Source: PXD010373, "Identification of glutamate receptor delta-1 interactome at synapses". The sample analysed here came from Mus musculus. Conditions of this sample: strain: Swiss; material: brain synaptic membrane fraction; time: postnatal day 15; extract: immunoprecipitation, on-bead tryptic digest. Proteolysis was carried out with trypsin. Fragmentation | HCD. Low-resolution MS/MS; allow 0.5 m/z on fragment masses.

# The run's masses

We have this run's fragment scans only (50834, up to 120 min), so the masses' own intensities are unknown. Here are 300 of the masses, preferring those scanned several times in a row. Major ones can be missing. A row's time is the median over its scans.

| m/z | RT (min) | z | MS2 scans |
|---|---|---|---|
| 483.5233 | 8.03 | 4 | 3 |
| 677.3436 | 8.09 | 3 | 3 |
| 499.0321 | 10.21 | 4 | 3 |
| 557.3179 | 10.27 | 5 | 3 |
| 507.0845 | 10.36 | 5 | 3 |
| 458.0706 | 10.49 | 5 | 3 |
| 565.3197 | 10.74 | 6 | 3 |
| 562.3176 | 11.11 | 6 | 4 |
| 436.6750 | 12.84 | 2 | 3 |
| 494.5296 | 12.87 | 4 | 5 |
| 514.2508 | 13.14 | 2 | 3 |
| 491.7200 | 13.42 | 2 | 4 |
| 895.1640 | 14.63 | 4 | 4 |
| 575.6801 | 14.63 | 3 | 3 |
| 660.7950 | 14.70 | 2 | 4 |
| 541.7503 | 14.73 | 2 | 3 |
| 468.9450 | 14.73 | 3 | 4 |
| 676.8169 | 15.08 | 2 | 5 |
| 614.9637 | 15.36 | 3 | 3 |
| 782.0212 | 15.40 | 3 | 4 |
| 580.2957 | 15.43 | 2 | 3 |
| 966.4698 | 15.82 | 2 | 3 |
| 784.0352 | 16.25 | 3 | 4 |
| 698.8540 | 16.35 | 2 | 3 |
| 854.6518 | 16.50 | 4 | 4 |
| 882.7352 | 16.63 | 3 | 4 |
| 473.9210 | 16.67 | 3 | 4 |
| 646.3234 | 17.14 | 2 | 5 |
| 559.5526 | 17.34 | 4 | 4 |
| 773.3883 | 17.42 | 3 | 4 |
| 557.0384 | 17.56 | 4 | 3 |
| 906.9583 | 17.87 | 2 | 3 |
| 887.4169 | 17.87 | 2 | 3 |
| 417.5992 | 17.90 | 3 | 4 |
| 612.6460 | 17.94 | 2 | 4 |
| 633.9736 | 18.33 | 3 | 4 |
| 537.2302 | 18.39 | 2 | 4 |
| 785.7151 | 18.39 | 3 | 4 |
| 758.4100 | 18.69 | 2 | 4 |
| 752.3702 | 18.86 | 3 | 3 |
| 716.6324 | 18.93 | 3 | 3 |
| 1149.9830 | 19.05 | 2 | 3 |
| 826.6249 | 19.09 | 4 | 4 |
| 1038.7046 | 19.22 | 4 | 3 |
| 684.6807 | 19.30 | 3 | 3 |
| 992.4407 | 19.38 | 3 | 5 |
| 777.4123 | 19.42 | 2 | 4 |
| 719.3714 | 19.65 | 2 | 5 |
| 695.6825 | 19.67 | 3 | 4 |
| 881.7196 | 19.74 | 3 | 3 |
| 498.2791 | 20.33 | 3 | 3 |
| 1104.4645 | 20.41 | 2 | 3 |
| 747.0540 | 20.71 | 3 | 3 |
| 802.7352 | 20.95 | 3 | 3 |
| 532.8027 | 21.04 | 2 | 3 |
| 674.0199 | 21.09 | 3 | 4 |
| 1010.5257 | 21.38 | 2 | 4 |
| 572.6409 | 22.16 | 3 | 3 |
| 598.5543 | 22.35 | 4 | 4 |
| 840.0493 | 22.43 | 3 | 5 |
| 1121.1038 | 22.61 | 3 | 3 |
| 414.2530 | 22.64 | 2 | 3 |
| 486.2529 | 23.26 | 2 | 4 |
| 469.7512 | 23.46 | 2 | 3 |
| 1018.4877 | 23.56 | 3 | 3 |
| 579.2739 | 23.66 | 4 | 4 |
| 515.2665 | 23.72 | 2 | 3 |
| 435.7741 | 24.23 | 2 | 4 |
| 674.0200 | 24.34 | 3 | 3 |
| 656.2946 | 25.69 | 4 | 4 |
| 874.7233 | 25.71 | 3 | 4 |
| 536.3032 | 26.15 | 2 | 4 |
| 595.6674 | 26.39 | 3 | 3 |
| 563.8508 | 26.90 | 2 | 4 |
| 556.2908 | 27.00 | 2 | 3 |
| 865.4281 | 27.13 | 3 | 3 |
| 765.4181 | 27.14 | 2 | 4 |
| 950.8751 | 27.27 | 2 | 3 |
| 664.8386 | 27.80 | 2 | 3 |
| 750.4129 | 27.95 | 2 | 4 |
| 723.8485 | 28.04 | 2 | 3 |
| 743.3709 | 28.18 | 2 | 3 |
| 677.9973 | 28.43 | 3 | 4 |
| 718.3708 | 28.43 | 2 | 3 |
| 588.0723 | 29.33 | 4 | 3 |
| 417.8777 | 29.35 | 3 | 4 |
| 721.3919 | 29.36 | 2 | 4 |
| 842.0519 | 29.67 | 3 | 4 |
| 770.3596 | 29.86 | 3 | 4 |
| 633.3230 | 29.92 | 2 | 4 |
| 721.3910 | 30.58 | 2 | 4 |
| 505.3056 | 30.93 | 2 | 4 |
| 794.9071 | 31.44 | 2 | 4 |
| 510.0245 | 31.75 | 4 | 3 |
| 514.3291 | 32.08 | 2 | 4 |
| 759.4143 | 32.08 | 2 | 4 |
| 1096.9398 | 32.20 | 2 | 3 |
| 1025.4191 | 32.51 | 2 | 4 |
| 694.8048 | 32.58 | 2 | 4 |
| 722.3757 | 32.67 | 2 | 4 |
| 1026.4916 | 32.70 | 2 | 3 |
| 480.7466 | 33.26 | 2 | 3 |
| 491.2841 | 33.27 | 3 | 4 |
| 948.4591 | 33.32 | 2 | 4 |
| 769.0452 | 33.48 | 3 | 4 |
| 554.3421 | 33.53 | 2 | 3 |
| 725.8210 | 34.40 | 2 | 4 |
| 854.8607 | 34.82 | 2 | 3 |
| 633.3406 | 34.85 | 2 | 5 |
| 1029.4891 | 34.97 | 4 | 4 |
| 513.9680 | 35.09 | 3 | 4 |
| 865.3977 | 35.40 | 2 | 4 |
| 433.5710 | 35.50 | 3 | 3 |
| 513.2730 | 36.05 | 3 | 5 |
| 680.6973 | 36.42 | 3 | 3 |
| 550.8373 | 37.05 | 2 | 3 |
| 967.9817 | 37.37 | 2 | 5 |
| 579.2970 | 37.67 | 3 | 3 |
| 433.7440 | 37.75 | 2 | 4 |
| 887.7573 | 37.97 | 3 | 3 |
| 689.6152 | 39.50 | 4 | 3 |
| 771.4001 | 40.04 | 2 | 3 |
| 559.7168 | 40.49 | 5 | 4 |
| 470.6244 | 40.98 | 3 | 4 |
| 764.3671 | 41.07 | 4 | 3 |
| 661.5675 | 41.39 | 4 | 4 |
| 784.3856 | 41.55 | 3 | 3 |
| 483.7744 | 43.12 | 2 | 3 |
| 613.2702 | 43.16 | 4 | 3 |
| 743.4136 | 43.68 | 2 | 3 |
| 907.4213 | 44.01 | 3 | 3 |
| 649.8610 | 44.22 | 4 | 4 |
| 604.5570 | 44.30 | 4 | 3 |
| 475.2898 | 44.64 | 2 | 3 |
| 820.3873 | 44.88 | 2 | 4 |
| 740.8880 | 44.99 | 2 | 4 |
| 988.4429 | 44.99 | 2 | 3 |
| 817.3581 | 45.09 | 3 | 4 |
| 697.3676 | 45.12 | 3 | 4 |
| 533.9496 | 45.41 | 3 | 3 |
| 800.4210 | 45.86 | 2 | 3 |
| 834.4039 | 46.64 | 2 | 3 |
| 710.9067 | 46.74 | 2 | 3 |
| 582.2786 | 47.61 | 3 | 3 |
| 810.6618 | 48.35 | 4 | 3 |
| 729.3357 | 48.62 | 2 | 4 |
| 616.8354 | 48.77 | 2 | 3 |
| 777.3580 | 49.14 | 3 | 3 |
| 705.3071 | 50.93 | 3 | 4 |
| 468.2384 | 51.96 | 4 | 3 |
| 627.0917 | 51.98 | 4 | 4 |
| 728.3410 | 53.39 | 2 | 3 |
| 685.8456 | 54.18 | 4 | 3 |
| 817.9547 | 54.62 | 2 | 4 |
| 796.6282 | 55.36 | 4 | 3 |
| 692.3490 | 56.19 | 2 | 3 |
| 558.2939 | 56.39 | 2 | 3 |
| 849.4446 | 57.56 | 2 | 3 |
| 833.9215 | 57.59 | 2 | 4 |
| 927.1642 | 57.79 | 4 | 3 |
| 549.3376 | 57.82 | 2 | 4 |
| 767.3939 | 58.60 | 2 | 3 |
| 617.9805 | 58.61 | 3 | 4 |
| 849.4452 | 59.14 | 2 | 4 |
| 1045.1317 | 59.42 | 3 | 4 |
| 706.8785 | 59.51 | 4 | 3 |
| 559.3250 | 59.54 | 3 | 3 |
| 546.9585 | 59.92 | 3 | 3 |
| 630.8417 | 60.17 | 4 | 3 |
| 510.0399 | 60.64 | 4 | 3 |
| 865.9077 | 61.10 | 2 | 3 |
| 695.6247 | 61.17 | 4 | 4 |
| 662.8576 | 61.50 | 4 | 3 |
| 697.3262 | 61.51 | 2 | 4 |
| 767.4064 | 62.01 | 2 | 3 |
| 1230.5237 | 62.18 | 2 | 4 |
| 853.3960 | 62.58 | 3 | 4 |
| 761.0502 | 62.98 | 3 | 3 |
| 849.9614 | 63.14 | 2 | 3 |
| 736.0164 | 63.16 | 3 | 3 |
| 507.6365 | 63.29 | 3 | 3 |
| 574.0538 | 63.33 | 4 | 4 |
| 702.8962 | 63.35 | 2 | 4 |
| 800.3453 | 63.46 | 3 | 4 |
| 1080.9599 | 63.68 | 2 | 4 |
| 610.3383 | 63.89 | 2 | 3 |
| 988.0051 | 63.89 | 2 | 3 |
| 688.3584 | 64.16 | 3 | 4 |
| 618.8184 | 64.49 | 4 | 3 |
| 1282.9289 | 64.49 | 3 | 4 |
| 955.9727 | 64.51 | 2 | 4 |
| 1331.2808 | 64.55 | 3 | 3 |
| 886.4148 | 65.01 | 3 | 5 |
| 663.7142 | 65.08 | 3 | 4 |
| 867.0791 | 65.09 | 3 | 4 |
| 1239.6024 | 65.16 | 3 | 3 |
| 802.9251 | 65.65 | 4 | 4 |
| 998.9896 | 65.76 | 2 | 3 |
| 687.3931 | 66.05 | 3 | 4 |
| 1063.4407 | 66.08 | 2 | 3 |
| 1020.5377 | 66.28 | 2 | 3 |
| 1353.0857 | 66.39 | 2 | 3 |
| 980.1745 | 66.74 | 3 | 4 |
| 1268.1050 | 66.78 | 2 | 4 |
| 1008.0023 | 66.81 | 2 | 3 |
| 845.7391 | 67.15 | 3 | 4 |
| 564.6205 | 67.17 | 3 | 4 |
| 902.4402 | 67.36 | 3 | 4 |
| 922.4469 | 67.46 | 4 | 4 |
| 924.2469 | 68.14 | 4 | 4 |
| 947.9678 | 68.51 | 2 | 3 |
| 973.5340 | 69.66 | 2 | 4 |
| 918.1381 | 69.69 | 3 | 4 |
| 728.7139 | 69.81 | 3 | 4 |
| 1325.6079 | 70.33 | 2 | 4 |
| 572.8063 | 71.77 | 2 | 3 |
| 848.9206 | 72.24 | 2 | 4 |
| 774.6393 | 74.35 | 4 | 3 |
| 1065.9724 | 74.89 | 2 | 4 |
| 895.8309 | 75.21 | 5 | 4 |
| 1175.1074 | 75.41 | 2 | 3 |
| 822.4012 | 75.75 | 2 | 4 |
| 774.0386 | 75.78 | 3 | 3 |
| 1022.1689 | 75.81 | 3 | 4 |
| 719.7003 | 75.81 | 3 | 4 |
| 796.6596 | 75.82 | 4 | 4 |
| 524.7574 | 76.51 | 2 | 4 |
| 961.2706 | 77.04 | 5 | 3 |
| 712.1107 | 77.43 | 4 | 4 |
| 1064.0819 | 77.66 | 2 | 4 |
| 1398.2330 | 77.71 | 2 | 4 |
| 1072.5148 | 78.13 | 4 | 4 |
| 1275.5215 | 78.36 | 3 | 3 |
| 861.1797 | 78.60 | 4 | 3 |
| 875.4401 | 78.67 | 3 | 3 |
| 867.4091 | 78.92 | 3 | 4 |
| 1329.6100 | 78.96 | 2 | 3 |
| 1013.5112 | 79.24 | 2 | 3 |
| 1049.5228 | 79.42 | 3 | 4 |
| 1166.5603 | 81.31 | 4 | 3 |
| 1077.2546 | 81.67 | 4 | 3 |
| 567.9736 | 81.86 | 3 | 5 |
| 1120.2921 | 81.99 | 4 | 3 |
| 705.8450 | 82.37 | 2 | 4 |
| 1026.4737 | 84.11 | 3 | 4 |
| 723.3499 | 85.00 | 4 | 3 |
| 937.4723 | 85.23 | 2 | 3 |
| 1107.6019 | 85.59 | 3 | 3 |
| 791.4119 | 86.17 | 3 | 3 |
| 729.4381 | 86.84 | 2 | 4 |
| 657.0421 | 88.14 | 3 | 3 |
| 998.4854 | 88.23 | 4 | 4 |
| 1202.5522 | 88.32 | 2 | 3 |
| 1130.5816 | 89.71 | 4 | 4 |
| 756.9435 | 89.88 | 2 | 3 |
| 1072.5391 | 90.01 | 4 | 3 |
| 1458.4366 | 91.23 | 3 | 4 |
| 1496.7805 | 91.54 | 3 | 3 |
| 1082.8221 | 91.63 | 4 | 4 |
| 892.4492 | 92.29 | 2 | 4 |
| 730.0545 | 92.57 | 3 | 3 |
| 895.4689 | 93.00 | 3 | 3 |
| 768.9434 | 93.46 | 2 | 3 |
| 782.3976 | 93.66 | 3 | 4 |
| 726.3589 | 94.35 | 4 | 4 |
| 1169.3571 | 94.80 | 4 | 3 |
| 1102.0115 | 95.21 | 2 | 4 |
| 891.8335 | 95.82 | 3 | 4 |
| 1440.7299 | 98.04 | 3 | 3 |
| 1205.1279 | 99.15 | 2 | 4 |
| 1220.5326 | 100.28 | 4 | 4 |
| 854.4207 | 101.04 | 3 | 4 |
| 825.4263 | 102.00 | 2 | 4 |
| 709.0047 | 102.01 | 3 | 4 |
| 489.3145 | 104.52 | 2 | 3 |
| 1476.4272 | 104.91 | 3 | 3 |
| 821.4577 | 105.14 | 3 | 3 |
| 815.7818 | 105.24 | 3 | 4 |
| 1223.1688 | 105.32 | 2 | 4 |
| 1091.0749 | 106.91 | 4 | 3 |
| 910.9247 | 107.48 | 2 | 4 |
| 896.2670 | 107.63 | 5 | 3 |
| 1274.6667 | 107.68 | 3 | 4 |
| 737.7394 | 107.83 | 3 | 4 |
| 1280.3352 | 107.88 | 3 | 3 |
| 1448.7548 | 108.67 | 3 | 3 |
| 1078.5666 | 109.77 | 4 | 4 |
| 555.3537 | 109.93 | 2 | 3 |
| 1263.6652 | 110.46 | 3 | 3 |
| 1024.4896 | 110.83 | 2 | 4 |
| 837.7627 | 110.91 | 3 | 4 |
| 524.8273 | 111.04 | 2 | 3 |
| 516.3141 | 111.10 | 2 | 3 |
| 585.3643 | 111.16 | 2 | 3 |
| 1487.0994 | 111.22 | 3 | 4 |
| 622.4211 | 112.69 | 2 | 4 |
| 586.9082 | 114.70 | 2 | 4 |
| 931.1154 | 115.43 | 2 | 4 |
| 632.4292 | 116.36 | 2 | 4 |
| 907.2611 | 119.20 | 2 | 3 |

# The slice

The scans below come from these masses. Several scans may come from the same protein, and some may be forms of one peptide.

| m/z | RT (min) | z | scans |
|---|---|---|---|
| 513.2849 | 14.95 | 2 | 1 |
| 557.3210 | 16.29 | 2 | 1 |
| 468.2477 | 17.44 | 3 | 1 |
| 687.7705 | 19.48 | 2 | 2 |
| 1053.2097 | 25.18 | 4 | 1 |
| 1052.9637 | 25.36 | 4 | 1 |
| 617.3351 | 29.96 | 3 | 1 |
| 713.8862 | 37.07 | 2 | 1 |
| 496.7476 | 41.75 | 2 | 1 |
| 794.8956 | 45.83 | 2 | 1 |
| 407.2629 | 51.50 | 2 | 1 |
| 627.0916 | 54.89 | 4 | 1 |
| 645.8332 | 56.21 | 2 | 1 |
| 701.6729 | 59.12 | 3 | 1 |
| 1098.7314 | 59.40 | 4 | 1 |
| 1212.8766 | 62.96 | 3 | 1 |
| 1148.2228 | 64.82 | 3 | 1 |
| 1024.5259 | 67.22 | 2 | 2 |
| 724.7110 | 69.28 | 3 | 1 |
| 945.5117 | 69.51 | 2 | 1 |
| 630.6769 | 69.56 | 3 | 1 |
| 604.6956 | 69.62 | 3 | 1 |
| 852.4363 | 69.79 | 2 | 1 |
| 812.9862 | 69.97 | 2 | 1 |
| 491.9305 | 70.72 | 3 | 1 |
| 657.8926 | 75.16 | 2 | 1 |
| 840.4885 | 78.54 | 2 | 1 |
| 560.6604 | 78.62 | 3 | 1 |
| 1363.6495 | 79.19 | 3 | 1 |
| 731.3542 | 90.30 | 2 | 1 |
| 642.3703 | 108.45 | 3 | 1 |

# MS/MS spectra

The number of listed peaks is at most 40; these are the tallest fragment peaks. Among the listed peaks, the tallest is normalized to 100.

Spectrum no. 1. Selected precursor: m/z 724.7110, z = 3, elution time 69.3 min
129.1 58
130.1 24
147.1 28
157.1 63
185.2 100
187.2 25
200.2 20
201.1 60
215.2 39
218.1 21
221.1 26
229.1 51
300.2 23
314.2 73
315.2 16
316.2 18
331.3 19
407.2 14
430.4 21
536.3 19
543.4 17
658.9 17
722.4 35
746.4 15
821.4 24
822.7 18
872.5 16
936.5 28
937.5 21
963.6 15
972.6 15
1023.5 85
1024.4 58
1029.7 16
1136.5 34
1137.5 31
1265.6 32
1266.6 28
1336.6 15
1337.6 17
Matched peaks: 147.1: y(1), 218.1: y(2), 331.3: y(3), 430.4: y(4), 543.4: y(5), 1029.7: y(10), 822.7: y(15)(2+), 972.6: y(18)(2+), 229.1: b(2), 300.2: b(3), 215.2: b(4)(2+), 129.1: y(1)-H2O, 200.2: y(2)-H2O, 314.2: y(3)-NH3, 963.6: y(18)-H2O(2+), 201.1: a(2)
Best candidate: LDAEVAKWDDSGNDIIVLAK (99%)
Protein: Catenin alpha-2 (Ctnna2, Q61301)

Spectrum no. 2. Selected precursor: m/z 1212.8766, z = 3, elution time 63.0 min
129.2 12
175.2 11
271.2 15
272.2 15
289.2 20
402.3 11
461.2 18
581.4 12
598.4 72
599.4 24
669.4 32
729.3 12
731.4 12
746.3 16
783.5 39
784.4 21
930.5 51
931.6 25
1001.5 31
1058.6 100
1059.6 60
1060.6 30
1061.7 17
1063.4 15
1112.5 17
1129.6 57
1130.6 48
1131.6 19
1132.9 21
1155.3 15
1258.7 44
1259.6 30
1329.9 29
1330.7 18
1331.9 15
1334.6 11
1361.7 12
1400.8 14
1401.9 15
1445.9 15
Matched peaks: 175.2: y(1), 289.2: y(2), 402.3: y(3), 598.4: y(5), 669.4: y(6), 783.5: y(7), 930.5: y(8), 1001.5: y(9), 1058.6: y(10), 1129.6: y(11), 1258.7: y(12), 1329.9: y(13), 1400.8: y(14), 1445.9: y(27)(2+), 271.2: b(3), 581.4: y(5)-NH3, 729.3: b(7)-H2O, 129.2: a(2), 461.2: a(5), 599.4: y(5) M+1, 784.4: y(7) M+1, 931.6: y(8) M+1, 1059.6: y(10) M+1, 1130.6: y(11) M+1, 1259.6: y(12) M+1, 1330.7: y(13) M+1, 1401.9: y(14) M+1
Best candidate: GVNFAEEPMRSDSENGEEEEAAEAGAFNAPVINR (99%)
Protein: cAMP-dependent protein kinase type II-beta regulatory subunit (Prkar2b, P31324)

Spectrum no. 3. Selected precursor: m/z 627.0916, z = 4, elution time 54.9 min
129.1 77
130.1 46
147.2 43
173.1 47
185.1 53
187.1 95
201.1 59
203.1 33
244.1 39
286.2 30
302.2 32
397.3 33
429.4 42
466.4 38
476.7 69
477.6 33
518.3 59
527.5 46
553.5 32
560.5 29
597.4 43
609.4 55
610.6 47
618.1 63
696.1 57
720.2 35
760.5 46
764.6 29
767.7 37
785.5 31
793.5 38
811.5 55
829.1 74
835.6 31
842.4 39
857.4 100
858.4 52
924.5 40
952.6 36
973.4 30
Matched peaks: 147.2: y(1), 244.1: y(2), 286.2: y(5)(2+), 785.5: y(7), 842.4: y(8), 618.1: y(11)(2+), 767.7: y(13)(2+), 429.4: b(4), 857.4: b(8), 129.1: y(1)-H2O, 858.4: b(8) M+1
Best candidate: ILAMEDALNWIKYTGDVTILPK as its M+1 isotope (90%)
Protein: E3 ubiquitin-protein ligase TTC3 (Ttc3, O88196)

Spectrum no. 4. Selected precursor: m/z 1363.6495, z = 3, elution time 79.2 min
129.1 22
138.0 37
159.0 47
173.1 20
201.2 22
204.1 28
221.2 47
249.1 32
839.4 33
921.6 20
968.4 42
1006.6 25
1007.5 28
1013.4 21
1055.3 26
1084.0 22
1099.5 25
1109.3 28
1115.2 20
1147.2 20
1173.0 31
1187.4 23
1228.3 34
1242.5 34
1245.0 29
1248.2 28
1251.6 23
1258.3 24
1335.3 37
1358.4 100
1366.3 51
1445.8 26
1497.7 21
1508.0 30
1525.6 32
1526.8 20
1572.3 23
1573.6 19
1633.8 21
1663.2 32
Matched peaks: nothing assigned
Best candidate: no reliable match

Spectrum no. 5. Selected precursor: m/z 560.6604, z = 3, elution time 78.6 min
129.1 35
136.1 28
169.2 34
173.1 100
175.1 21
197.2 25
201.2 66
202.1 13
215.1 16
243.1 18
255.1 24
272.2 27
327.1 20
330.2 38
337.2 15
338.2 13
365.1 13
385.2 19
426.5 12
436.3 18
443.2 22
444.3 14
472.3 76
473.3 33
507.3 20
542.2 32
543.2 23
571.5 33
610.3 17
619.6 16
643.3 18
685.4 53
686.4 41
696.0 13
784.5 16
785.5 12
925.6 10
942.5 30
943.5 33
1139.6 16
Matched peaks: 175.1: y(1), 272.2: y(2), 385.2: y(3), 472.3: y(4), 571.5: y(5), 685.4: y(6), 784.5: y(7), 942.5: y(9), 619.6: y(12)(2+), 201.2: b(2), 330.2: b(3), 542.2: b(5), 255.1: y(2)-NH3, 696.0: b(14)-H2O(2+), 173.1: a(2), 443.2: b(4) or y(8)(2+), 473.3: y(4) M+1
Best candidate: SLEIVPVGTVNVSLPR (99%)
Protein: Oxysterol-binding protein (Osbpl7, A2A716)

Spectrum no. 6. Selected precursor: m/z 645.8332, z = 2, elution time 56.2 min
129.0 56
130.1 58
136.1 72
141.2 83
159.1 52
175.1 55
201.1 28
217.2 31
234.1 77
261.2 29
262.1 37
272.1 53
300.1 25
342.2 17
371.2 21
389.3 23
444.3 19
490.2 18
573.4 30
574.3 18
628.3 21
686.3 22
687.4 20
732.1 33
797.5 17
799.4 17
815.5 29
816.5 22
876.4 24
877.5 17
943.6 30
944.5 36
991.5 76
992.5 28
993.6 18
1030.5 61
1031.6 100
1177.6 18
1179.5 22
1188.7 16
Matched peaks: 876.4: y(8), 991.5: y(9), 300.1: b(3), 1031.6: b(10), 129.0: y(1)-H2O, 389.3: y(3)-H2O, 159.1: a(2), 272.1: a(3), 877.5: y(8) M+1, 992.5: y(9) M+1
Best candidate: EGIDSDIGPFIK (25%); alternatively AEVAEKQATESK (15%)
Protein: Tyrosine-protein kinase JAK1 (Jak1, P52332), if the peptide is right

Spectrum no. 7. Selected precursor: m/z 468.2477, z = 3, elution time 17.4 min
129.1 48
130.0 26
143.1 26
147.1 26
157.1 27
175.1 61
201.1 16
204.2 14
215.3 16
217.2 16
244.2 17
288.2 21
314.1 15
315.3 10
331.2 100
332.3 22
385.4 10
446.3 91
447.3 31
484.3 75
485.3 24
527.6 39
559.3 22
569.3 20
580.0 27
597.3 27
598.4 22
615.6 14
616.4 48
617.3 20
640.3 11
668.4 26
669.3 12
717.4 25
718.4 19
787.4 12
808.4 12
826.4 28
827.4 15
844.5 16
Matched peaks: 175.1: y(1), 331.2: y(3), 446.3: y(4), 559.3: y(5), 616.4: y(6), 717.4: y(7), 580.0: y(11)(2+), 787.4: b(7), 844.5: b(8), 157.1: y(1)-H2O, 314.1: y(3)-NH3, 484.3: b(4)-H2O, 597.3: b(5)-H2O, 668.4: b(6)-H2O, 385.4: b(7)-H2O(2+), 826.4: b(8)-H2O, 447.3: y(4) M+1, 485.3: b(4)-H2O M+1, 617.3: y(6) M+1, 669.3: b(6)-H2O M+1, 827.4: b(8)-H2O M+1
Best candidate: EDTRLATGLDGVR (99%)
Protein: Opioid binding protein/cell adhesion molecule-like (Opcml, G5E8G3)

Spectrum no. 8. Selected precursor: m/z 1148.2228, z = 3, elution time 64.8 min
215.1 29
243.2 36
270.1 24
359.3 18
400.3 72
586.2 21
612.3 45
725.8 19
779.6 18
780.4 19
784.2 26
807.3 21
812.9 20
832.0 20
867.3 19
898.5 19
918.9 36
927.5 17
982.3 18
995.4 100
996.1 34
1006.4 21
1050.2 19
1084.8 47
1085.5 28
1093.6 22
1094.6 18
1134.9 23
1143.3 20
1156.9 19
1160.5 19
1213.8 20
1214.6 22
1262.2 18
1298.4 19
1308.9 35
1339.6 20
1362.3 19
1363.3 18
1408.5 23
Matched peaks: nothing assigned
Best candidate: unidentified

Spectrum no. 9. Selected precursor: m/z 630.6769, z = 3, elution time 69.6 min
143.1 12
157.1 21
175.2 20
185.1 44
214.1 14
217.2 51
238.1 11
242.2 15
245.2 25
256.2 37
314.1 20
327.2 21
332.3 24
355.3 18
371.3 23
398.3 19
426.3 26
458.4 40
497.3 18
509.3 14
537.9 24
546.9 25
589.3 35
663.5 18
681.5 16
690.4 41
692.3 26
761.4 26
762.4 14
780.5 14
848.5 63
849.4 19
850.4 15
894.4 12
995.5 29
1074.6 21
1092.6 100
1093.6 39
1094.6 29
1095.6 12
Matched peaks: 175.2: y(1), 371.3: y(3), 458.4: y(4), 589.3: y(5), 690.4: y(6), 761.4: y(7), 848.5: y(8), 995.5: y(9), 1092.6: y(10), 546.9: y(10)(2+), 185.1: b(2), 256.2: b(3), 327.2: b(4), 426.3: b(5), 497.3: b(6), 1074.6: y(10)-H2O, 537.9: y(10)-H2O(2+), 238.1: b(3)-H2O, 681.5: b(8)-H2O, 780.5: b(9)-H2O, 398.3: a(5), 157.1: a(2) or y(1)-H2O, 762.4: y(7) M+1, 849.4: y(8) M+1, 1093.6: y(10) M+1
Best candidate: LAAAVATTVPFSATMSPVR (99%)
Protein: Oxysterol-binding protein-related protein 6 (Osbpl6, Q8BXR9)

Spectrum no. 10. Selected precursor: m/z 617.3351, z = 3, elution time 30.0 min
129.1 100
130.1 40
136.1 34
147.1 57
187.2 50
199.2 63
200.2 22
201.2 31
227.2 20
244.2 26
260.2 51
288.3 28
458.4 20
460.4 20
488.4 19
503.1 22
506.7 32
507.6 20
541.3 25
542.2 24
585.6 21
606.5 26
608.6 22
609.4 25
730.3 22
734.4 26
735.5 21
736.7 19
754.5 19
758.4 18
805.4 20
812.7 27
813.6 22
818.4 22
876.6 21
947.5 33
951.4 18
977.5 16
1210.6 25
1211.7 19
Matched peaks: 147.1: y(1), 260.2: y(2), 734.4: y(6), 1210.6: y(10), 812.7: y(14)(2+), 227.2: b(2), 541.3: b(5), 609.4: b(11)(2+), 129.1: y(1)-H2O, 199.2: a(2), 1211.7: y(10) M+1
Best candidate: LLGKEVPEHITEEDLK (90%)
Protein: tRNA methyltransferase 10 homolog C (Trmt10c, Q3UFY8)

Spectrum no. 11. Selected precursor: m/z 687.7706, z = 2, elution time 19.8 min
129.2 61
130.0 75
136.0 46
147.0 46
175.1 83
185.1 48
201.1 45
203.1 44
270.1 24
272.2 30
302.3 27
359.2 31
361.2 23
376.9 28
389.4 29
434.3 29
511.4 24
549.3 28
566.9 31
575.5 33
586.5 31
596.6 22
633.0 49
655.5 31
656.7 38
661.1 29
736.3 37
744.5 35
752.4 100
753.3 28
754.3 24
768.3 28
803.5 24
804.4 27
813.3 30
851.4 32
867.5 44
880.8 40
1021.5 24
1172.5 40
Matched peaks: 655.5: y(5), 752.4: y(6), 376.9: y(6)(2+), 867.5: y(7), 434.3: y(7)(2+), 1172.5: y(10), 203.1: b(2), 185.1: b(2)-H2O, 272.2: b(3)-H2O, 359.2: b(4)-H2O, 175.1: y(1) or a(2), 753.3: y(6) M+1
Best candidate: TTSSMDPSDM[+15.9949]MR (45%); alternatively TTSSMDPSDMM[+15.9949]R (45%); alternatively TTSSM[+15.9949]DPSDMMR (5%)
Protein: MAP/microtubule affinity-regulating kinase 3 (Mark3, Q03141)

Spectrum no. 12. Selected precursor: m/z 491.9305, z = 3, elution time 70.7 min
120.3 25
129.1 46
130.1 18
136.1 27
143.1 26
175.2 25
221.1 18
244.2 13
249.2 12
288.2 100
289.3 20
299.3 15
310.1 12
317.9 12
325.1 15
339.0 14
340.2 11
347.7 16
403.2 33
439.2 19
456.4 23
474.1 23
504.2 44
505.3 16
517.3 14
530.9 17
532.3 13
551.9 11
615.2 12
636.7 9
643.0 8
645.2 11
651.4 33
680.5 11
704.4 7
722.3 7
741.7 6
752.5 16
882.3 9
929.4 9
Matched peaks: 175.2: y(1), 288.2: y(2), 403.2: y(3), 504.2: y(4), 651.4: y(5), 752.5: y(6), 299.3: b(3), 722.3: b(6), 704.4: b(6)-H2O, 143.1: a(2), 120.3: Imm-F, 505.3: y(4) M+1
Best candidate: GLKEFFTFTDLR (99%)
Protein: Netrin-G2 (Ntng2, Q8R4F1)

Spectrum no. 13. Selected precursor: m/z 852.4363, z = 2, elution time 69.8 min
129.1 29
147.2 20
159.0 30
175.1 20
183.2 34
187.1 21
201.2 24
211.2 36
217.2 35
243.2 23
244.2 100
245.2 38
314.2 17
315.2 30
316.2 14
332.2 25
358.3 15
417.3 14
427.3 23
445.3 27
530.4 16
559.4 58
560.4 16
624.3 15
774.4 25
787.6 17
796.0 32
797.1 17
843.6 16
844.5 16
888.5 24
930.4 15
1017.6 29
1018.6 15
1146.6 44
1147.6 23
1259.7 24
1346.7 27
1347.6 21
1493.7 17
Matched peaks: 147.2: y(1), 244.2: y(2), 315.2: y(3), 559.4: y(5), 774.4: y(8), 888.5: y(9), 1017.6: y(10), 1146.6: y(11), 1259.7: y(12), 1346.7: y(13), 1493.7: y(14), 796.0: y(15)(2+), 211.2: b(2), 358.3: b(3), 445.3: b(4), 930.4: b(8), 129.1: y(1)-H2O, 427.3: b(4)-H2O, 183.2: a(2), 417.3: a(4), 530.4: a(5), 843.6: p-H2O(2+), 560.4: y(5) M+1, 1018.6: y(10) M+1, 1147.6: y(11) M+1, 1347.6: y(13) M+1
Best candidate: LPFSLEENGGTPFAPK (99%)
Protein: Erythrocyte membrane protein band 4.1 like 4b (Epb41l4b, A2ALK6)

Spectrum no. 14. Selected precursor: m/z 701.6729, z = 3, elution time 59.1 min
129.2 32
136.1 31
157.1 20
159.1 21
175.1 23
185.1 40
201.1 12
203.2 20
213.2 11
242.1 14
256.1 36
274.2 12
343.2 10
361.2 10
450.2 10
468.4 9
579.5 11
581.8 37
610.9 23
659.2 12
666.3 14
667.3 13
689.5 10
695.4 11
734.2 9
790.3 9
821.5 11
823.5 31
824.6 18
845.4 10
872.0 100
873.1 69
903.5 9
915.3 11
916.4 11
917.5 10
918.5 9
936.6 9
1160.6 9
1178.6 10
Matched peaks: 450.2: y(4), 821.5: y(7), 936.6: y(8), 1178.6: y(10), 823.5: y(14)(2+), 872.0: y(15)(2+), 581.8: y(15)(3+), 915.3: y(16)(2+), 610.9: y(16)(3+), 203.2: b(2), 274.2: b(3), 361.2: b(4), 129.2: y(1)-H2O, 1160.6: y(10)-H2O, 185.1: b(2)-H2O, 256.1: b(3)-H2O, 343.2: b(4)-H2O, 666.3: b(7)-H2O, 175.1: a(2), 159.1: Imm-W
Best candidate: DSASPPEQLELDGWKATMK (90%)
Protein: tRNA methyltransferase 10 homolog C (Trmt10c, Q3UFY8)

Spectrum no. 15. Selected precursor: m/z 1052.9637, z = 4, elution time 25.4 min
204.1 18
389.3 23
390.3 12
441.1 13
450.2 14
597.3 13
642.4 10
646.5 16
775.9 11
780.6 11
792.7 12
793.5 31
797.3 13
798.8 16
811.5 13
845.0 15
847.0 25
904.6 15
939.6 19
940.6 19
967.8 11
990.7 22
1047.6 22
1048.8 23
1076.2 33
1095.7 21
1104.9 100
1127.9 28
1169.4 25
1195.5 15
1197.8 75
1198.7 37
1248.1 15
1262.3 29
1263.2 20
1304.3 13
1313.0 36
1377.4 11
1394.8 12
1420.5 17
Matched peaks: 204.1: y(2), 389.3: y(4), 847.0: y(16)(2+), 904.6: y(17)(2+), 990.7: y(19)(2+), 1047.6: y(20)(2+), 1076.2: y(21)(2+), 1104.9: y(22)(2+), 1169.4: y(23)(2+), 1197.8: y(24)(2+), 798.8: y(24)(3+), 1262.3: y(25)(2+), 1313.0: y(26)(2+), 1377.4: y(27)(2+), 1420.5: y(28)(2+), 597.3: b(5), 811.5: b(7), 939.6: b(8), 1195.5: b(10), 1095.7: y(22)-H2O(2+), 793.5: b(7)-H2O or b(14)(2+), 1048.8: p-H2O(4+)
Best candidate: FTGYQTIQQQSSSETEGEGGNTADASSEEEGDRVEDGKGK (90%)
Protein: Hepatoma-derived growth factor-related protein 3 (Hdgfl3, Q9JMG7)

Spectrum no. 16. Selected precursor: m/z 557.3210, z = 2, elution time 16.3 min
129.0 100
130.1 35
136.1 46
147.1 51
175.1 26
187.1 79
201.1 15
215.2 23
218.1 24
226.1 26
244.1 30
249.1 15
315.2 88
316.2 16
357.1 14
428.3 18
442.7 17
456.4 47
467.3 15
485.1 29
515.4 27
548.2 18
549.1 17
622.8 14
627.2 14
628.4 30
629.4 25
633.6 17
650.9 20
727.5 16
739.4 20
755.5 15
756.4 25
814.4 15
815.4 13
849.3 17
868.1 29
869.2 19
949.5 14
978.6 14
Matched peaks: 147.1: y(1), 244.1: y(2), 357.1: y(3), 187.1: b(2), 315.2: b(3), 428.3: b(4), 628.4: b(6), 756.4: b(7), 129.0: y(1)-H2O, 226.1: y(2)-H2O, 467.3: y(4)-H2O, 739.4: b(7)-NH3, 949.5: b(9)-NH3
Best candidate: VSQLEAQLPK as its M+1 isotope (95%); alternatively LANELSQLPK as its M+1 isotope (5%)
Protein: Myomegalin (Pde4dip, Q80YT7)

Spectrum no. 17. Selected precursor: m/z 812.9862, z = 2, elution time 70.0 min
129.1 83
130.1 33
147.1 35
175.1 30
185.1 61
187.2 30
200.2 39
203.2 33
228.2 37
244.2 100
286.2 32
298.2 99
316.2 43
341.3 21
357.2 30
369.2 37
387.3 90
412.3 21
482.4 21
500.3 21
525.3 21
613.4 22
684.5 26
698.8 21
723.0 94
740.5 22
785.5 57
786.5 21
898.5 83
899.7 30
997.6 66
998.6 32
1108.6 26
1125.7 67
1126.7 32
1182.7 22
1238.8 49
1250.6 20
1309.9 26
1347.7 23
Matched peaks: 147.1: y(1), 244.2: y(2), 357.2: y(3), 613.4: y(5), 684.5: y(6), 785.5: y(7), 898.5: y(8), 997.6: y(9), 1125.7: y(10), 1238.8: y(11), 1309.9: y(12), 203.2: b(2), 316.2: b(3), 387.3: b(4), 500.3: b(5), 129.1: y(1)-H2O, 1108.6: y(10)-NH3, 185.1: b(2)-H2O, 298.2: b(3)-H2O, 369.2: b(4)-H2O, 482.4: b(5)-H2O, 1250.6: b(12)-H2O, 175.1: a(2), 786.5: y(7) M+1, 899.7: y(8) M+1, 998.6: y(9) M+1, 1126.7: y(10) M+1
Best candidate: TTLAIQVLTAQQLPK (99%)
Protein: 1-phosphatidylinositol 4,5-bisphosphate phosphodiesterase delta-3 (Plcd3, Q8K2J0)

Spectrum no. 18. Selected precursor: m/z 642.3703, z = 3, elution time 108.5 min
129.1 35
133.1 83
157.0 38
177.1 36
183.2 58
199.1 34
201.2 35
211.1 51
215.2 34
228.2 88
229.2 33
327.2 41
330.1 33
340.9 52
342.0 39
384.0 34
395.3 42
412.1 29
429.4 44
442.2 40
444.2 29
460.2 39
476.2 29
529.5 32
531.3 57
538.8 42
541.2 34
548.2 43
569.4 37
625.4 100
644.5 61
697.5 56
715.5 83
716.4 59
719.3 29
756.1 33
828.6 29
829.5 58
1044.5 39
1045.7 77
Matched peaks: 460.2: y(4), 531.3: y(5), 644.5: y(6), 715.5: y(7), 828.6: y(8), 1044.5: y(10), 228.2: b(2), 569.4: b(5), 697.5: b(6), 129.1: y(1)-H2O, 719.3: y(14)-H2O(2+), 211.1: b(2)-NH3, 476.2: b(9)-H2O(2+) or b(9)-NH3(2+)
Best candidate: INIEVQLASELAIAAIEK (99%)
Protein: Large ribosomal subunit protein uL15m (Mrpl15, Q9CPR5)

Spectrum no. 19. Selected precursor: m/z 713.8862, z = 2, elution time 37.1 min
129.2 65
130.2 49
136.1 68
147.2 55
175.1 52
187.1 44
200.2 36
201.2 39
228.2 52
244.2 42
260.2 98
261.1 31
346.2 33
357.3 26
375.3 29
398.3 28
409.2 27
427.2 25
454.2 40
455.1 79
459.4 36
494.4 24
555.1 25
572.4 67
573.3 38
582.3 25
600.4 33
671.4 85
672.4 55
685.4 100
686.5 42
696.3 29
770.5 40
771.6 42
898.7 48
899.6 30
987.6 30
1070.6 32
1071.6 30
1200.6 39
Matched peaks: 175.1: y(1), 346.2: y(3), 459.4: y(4), 572.4: y(5), 671.4: y(6), 770.5: y(7), 898.7: y(8), 1070.6: y(10), 600.4: y(11)(2+), 228.2: b(2), 357.3: b(3), 200.2: a(2), 899.6: y(8) M+1
Best candidate: LNEGDQVVLINGR (99%)
Protein: Tyrosine-protein phosphatase non-receptor type 4 (Ptpn4, Q9WU22)

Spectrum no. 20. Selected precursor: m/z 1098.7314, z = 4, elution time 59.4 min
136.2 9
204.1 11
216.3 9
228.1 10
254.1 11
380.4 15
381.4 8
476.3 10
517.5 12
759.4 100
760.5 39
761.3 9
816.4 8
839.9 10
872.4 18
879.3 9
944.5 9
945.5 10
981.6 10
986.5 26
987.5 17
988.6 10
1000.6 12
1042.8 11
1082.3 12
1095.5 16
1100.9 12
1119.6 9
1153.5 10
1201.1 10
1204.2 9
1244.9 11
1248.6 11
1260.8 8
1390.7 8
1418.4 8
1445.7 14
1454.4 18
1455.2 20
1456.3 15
Matched peaks: 476.3: y(4), 759.4: y(7), 380.4: y(7)(2+), 872.4: y(8), 816.4: b(7), 1260.8: b(21)(2+), 1454.4: b(25)(2+), 1445.7: b(25)-H2O(2+), 879.3: b(22)(3+) or y(17)(2+), 945.5: b(8) or b(16)(2+), 136.2: Imm-Y, 760.5: y(7) M+1
Best candidate: RGEKDETEYEYSGSEEEEEENDSGEPSSILN[+0.9840]LPGESTLR (45%); alternatively RGEKDETEYEYSGSEEEEEENDSGEPSSILNLPGESTLR as its M+1 isotope (25%); alternatively RGEKDETEYEYSGSEEEEEEN[+0.9840]DSGEPSSILNLPGESTLR (10%)
Protein: Traf2 and NCK-interacting protein kinase (Tnik, P83510)

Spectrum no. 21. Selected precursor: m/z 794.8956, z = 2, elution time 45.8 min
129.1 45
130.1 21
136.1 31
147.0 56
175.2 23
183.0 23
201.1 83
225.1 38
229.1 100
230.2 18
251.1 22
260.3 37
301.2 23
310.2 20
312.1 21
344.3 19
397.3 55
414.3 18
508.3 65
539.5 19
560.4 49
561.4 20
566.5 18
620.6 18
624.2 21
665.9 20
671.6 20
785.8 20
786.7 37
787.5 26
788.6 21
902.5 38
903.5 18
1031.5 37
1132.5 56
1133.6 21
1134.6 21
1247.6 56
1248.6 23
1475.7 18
Matched peaks: 147.0: y(1), 260.3: y(2), 397.3: y(3), 560.4: y(4), 787.5: y(6), 902.5: y(7), 1031.5: y(8), 1132.5: y(9), 1247.6: y(10), 624.2: y(10)(2+), 1475.7: y(12), 229.1: b(2), 129.1: y(1)-H2O, 201.1: a(2), 785.8: p-H2O(2+), 786.7: p-NH3(2+), 136.1: Imm-Y, 561.4: y(4) M+1, 903.5: y(7) M+1, 1133.6: y(9) M+1, 1248.6: y(10) M+1
Best candidate: IDLDTEDNIYHLK (99%)
Protein: Oxysterol-binding protein (Osbpl7, A2A716)

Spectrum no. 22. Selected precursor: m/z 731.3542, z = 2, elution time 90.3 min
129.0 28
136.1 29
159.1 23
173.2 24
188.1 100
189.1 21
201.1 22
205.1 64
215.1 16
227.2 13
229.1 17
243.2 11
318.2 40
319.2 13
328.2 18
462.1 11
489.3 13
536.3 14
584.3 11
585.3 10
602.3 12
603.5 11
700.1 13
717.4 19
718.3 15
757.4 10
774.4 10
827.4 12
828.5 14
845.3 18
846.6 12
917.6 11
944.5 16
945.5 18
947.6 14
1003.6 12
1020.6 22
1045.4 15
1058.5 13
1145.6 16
Matched peaks: 205.1: y(1), 318.2: y(2), 944.5: y(9), 201.1: b(2), 1045.4: b(11), 188.1: y(1)-NH3, 173.2: a(2), 774.4: a(8), 136.1: Imm-Y, 159.1: Imm-W
Best candidate: AEPGYGNLDGAVLW (90%)
Protein: Oxysterol-binding protein (Osbpl7, A2A716)

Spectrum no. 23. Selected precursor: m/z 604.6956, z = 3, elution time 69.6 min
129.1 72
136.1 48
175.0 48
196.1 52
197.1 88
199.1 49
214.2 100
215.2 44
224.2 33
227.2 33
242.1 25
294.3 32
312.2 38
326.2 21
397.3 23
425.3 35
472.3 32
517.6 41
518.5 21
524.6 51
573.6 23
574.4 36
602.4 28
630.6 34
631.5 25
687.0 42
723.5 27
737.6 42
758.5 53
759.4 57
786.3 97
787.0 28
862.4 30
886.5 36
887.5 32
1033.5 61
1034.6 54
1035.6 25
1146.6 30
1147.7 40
Matched peaks: 175.0: y(1), 758.5: y(7), 886.5: y(8), 1033.5: y(9), 517.6: y(9)(2+), 1146.6: y(10), 573.6: y(10)(2+), 630.6: y(11)(2+), 687.0: y(12)(2+), 737.6: y(13)(2+), 786.3: y(14)(2+), 524.6: y(14)(3+), 242.1: b(2), 214.2: a(2)
Best candidate: QLPTLILFQGGKEVIR (99%)
Protein: Thioredoxin-related transmembrane protein 2 (Tmx2, Q9D710)

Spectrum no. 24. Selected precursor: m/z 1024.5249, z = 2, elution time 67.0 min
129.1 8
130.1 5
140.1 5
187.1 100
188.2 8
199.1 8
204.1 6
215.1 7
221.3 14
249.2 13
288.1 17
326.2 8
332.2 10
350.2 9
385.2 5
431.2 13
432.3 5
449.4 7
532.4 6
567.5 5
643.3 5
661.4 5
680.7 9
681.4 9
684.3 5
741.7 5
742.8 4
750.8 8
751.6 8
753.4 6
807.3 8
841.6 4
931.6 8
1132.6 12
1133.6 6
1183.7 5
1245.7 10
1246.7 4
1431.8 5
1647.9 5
Matched peaks: nothing assigned
Best candidate: unknown

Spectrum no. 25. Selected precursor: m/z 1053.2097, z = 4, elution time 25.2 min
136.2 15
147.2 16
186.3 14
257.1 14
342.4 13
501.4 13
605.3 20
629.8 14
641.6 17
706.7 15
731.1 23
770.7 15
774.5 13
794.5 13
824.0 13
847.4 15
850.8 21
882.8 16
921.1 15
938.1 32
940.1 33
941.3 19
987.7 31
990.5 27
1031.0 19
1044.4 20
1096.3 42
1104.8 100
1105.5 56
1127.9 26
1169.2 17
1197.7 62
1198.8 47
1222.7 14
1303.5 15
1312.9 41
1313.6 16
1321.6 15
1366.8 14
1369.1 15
Matched peaks: 147.2: y(1), 940.1: y(18)(2+), 990.5: y(19)(2+), 1104.8: y(22)(2+), 1197.7: y(24)(2+), 1312.9: y(26)(2+), 1321.6: y(38)(3+), 794.5: b(7)-NH3, 136.2: Imm-Y
Best candidate: FTGYQTIQQQSSSETEGEGGN[+0.9840]TADASSEEEGDRVEDGKGK (15%); alternatively FTGYQTIQQQSSSETEGEGGNTADASSEEEGDRVEDGKGK as its M+1 isotope (5%); alternatively FTGYQTIQQQSSSETEGEGGNTADASSEEEGDR[+0.9840]VEDGKGK (5%); alternatively FTGYQTIQQQ[+0.9840]SSSETEGEGGNTADASSEEEGDRVEDGKGK (5%)
Protein: Hepatoma-derived growth factor-related protein 3 (Hdgfl3, Q9JMG7), if the peptide is right

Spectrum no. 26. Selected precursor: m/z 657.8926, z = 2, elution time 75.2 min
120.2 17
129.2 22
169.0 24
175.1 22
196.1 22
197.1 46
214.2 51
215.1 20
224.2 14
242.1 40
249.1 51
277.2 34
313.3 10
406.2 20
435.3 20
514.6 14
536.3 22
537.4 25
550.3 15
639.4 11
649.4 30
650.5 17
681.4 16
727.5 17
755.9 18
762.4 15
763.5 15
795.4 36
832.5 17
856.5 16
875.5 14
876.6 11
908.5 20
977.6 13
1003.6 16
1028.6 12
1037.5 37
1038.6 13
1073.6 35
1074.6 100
Matched peaks: 762.4: y(7), 875.5: y(8), 1073.6: y(10), 537.4: y(10)(2+), 242.1: b(2), 129.2: y(1)-H2O, 224.2: b(2)-H2O, 908.5: b(8)-H2O, 1037.5: b(9)-NH3, 214.2: a(2), 536.3: y(5) or b(5)-NH3, 120.2: Imm-F, 1038.6: b(9)-NH3 M+1
Best candidate: QLPTLILFQGGK (90%)
Protein: Thioredoxin-related transmembrane protein 2 (Tmx2, Q9D710)

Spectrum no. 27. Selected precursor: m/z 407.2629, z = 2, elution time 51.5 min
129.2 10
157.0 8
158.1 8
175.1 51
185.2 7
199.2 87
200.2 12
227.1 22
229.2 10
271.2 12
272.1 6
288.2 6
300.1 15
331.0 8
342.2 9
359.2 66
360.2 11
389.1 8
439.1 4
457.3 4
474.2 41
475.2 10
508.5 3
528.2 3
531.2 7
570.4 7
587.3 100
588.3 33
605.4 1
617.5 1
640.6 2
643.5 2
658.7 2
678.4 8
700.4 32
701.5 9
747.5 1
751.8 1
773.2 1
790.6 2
Matched peaks: 175.1: y(1), 288.2: y(2), 474.2: y(4), 587.3: y(5), 700.4: y(6), 227.1: b(2), 157.0: y(1)-H2O, 158.1: y(1)-NH3, 271.2: y(2)-NH3, 457.3: y(4)-NH3, 570.4: y(5)-NH3, 199.2: a(2), 475.2: y(4) M+1, 588.3: y(5) M+1, 701.5: y(6) M+1
Best candidate: LLLEGLR (45%); alternatively LIIEGIR (45%)
Protein: Titin (Ttn, A2ASS6) (or a close relative)

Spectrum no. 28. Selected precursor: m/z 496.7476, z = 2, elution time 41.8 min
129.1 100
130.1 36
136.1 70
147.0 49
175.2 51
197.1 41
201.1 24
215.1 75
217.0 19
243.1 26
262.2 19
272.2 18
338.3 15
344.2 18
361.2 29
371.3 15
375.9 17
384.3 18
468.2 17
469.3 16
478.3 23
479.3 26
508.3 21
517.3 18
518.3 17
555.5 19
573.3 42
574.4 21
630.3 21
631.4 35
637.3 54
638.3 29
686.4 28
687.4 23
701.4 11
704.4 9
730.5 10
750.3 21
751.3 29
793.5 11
Matched peaks: 175.2: y(1), 361.2: y(2), 508.3: y(3), 637.3: y(4), 750.3: y(5), 375.9: y(5)(2+), 243.1: b(2), 344.2: y(2)-NH3, 338.3: b(3)-H2O, 215.1: a(2), 638.3: y(4) M+1
Best candidate: ELIEM[+15.9949]WR (99%)
Protein: tRNA methyltransferase 10 homolog C (Trmt10c, Q3UFY8)

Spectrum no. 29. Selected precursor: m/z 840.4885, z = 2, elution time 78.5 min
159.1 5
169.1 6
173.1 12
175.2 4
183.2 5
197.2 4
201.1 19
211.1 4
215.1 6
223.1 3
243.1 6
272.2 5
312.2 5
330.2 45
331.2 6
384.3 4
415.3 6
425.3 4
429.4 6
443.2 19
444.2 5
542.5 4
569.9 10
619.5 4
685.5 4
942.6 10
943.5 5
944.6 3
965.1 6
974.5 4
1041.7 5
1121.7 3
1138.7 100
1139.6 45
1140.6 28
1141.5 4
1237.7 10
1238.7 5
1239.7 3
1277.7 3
The same neutral mass as scan 5, at another charge and at about the same time. The peaks in common include that scan's b(2), b(3), b(5), y(1), y(2), y(6), y(9) and y(12)(2+).
Matched peaks: 175.2: y(1), 272.2: y(2), 685.5: y(6), 942.6: y(9), 1041.7: y(10), 1138.7: y(11), 569.9: y(11)(2+), 1237.7: y(12), 619.5: y(12)(2+), 201.1: b(2), 330.2: b(3), 443.2: b(4), 542.5: b(5), 1121.7: y(11)-NH3, 183.2: b(2)-H2O, 312.2: b(3)-H2O, 425.3: b(4)-H2O, 1277.7: b(13)-H2O, 173.1: a(2), 415.3: a(4), 444.2: b(4) M+1, 943.5: y(9) M+1, 1139.6: y(11) M+1, 1238.7: y(12) M+1
Best candidate: SLEIVPVGTVNVSLPR (99%)
Protein: Oxysterol-binding protein (Osbpl7, A2A716)

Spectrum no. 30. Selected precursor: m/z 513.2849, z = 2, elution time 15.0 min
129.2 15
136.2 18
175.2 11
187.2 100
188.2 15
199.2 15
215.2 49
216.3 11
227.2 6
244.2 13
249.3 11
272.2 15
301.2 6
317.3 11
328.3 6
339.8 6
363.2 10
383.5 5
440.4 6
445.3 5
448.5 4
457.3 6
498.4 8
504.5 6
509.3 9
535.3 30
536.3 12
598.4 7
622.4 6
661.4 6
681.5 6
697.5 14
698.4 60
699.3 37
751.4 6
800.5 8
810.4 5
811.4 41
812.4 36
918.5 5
Matched peaks: 175.2: y(1), 272.2: y(2), 698.4: y(6), 811.4: y(7), 215.2: b(2), 328.3: b(3), 457.3: b(4), 187.2: a(2), 504.5: p-H2O(2+)
Best candidate: VDLEPISPR (98%)
Protein: Nck-associated protein 5-like (Nckap5l, Q6GQX2)

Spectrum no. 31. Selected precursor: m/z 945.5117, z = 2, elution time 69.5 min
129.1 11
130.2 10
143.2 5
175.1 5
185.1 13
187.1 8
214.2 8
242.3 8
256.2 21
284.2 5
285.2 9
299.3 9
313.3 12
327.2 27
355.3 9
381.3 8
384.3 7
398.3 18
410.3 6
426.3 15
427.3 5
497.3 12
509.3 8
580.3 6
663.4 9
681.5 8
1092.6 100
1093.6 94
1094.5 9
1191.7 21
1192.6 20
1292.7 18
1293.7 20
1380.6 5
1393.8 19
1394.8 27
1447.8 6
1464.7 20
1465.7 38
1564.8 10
The same neutral mass as scan 9, at another charge and at about the same time. Recurring here: scan 9's b(2), b(3), b(4), b(5), b(6), y(1) and y(10).
Matched peaks: 175.1: y(1), 1092.6: y(10), 1191.7: y(11), 1292.7: y(12), 1393.8: y(13), 1464.7: y(14), 185.1: b(2), 256.2: b(3), 327.2: b(4), 426.3: b(5), 497.3: b(6), 1447.8: y(14)-NH3, 580.3: b(7)-H2O, 681.5: b(8)-H2O, 299.3: a(4), 398.3: a(5), 427.3: b(5) M+1, 1192.6: y(11) M+1
Best candidate: LAAAVATTVPFSATMSPVR (99%)
Protein: Oxysterol-binding protein-related protein 6 (Osbpl6, Q8BXR9)

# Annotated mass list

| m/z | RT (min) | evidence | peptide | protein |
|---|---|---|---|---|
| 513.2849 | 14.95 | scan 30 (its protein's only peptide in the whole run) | VDLEPISPR | Nckap5l (rests on one peptide) |
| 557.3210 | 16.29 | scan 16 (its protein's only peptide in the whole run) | VSQLEAQLPK as its M+1 isotope | Pde4dip (rests on one peptide) |
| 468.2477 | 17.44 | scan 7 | EDTRLATGLDGVR | Opcml |
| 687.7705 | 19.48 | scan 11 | TTSSMDPSDM[+15.9949]MR (site uncertain) | Mark3 |
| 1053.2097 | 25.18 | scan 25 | FTGYQTIQQQSSSETEGEGGN[+0.9840]TADASSEEEGDRVEDGKGK (only a guess) | Hdgfl3, if the peptide is right |
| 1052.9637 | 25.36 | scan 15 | FTGYQTIQQQSSSETEGEGGNTADASSEEEGDRVEDGKGK | Hdgfl3 |
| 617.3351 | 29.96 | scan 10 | LLGKEVPEHITEEDLK | Trmt10c |
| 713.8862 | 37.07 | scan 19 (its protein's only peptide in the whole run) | LNEGDQVVLINGR | Ptpn4 (rests on one peptide) |
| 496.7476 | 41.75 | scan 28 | ELIEM[+15.9949]WR | Trmt10c |
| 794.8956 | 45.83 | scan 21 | IDLDTEDNIYHLK | Osbpl7 |
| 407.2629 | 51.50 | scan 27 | LLLEGLR (I or L uncertain) | Ttn (or a close relative) |
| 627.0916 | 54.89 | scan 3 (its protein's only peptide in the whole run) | ILAMEDALNWIKYTGDVTILPK as its M+1 isotope | Ttc3 (rests on one peptide) |
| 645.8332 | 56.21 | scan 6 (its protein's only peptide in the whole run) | EGIDSDIGPFIK (only a guess) | Jak1, if the peptide is right (rests on one peptide) |
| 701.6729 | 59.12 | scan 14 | DSASPPEQLELDGWKATMK | Trmt10c |
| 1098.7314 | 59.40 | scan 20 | RGEKDETEYEYSGSEEEEEENDSGEPSSILN[+0.9840]LPGESTLR (modification uncertain) | Tnik |
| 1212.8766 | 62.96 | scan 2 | GVNFAEEPMRSDSENGEEEEAAEAGAFNAPVINR | Prkar2b |
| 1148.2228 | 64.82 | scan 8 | unknown | - |
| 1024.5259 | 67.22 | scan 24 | unknown | - |
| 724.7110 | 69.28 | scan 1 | LDAEVAKWDDSGNDIIVLAK | Ctnna2 |
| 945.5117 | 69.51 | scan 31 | LAAAVATTVPFSATMSPVR | Osbpl6 |
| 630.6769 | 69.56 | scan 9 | LAAAVATTVPFSATMSPVR | Osbpl6 |
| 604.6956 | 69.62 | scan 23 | QLPTLILFQGGKEVIR | Tmx2 |
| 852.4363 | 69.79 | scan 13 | LPFSLEENGGTPFAPK | Epb41l4b |
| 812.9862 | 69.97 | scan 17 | TTLAIQVLTAQQLPK | Plcd3 |
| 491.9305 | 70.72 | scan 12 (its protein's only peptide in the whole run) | GLKEFFTFTDLR | Ntng2 (rests on one peptide) |
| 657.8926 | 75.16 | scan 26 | QLPTLILFQGGK | Tmx2 |
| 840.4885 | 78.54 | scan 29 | SLEIVPVGTVNVSLPR | Osbpl7 |
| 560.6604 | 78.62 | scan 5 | SLEIVPVGTVNVSLPR | Osbpl7 |
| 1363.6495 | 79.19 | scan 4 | unknown | - |
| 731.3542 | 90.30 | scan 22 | AEPGYGNLDGAVLW | Osbpl7 |
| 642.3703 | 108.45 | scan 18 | INIEVQLASELAIAAIEK | Mrpl15 |

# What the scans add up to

- Scans 5, 21, 22 and 29: 3 peptides of Oxysterol-binding protein (Osbpl7, A2A716). These scans cover residues 111-123, 607-622 and 824-837 of its 837 residues.
- Scans 10, 14 and 28: 3 peptides of tRNA methyltransferase 10 homolog C (Trmt10c, Q3UFY8). These scans cover residues 49-67 and 91-113 of its 414 residues.
- Scans 23 and 26: 2 peptides of Thioredoxin-related transmembrane protein 2 (Tmx2, Q9D710). These scans cover residues 216-231 of its 295 residues.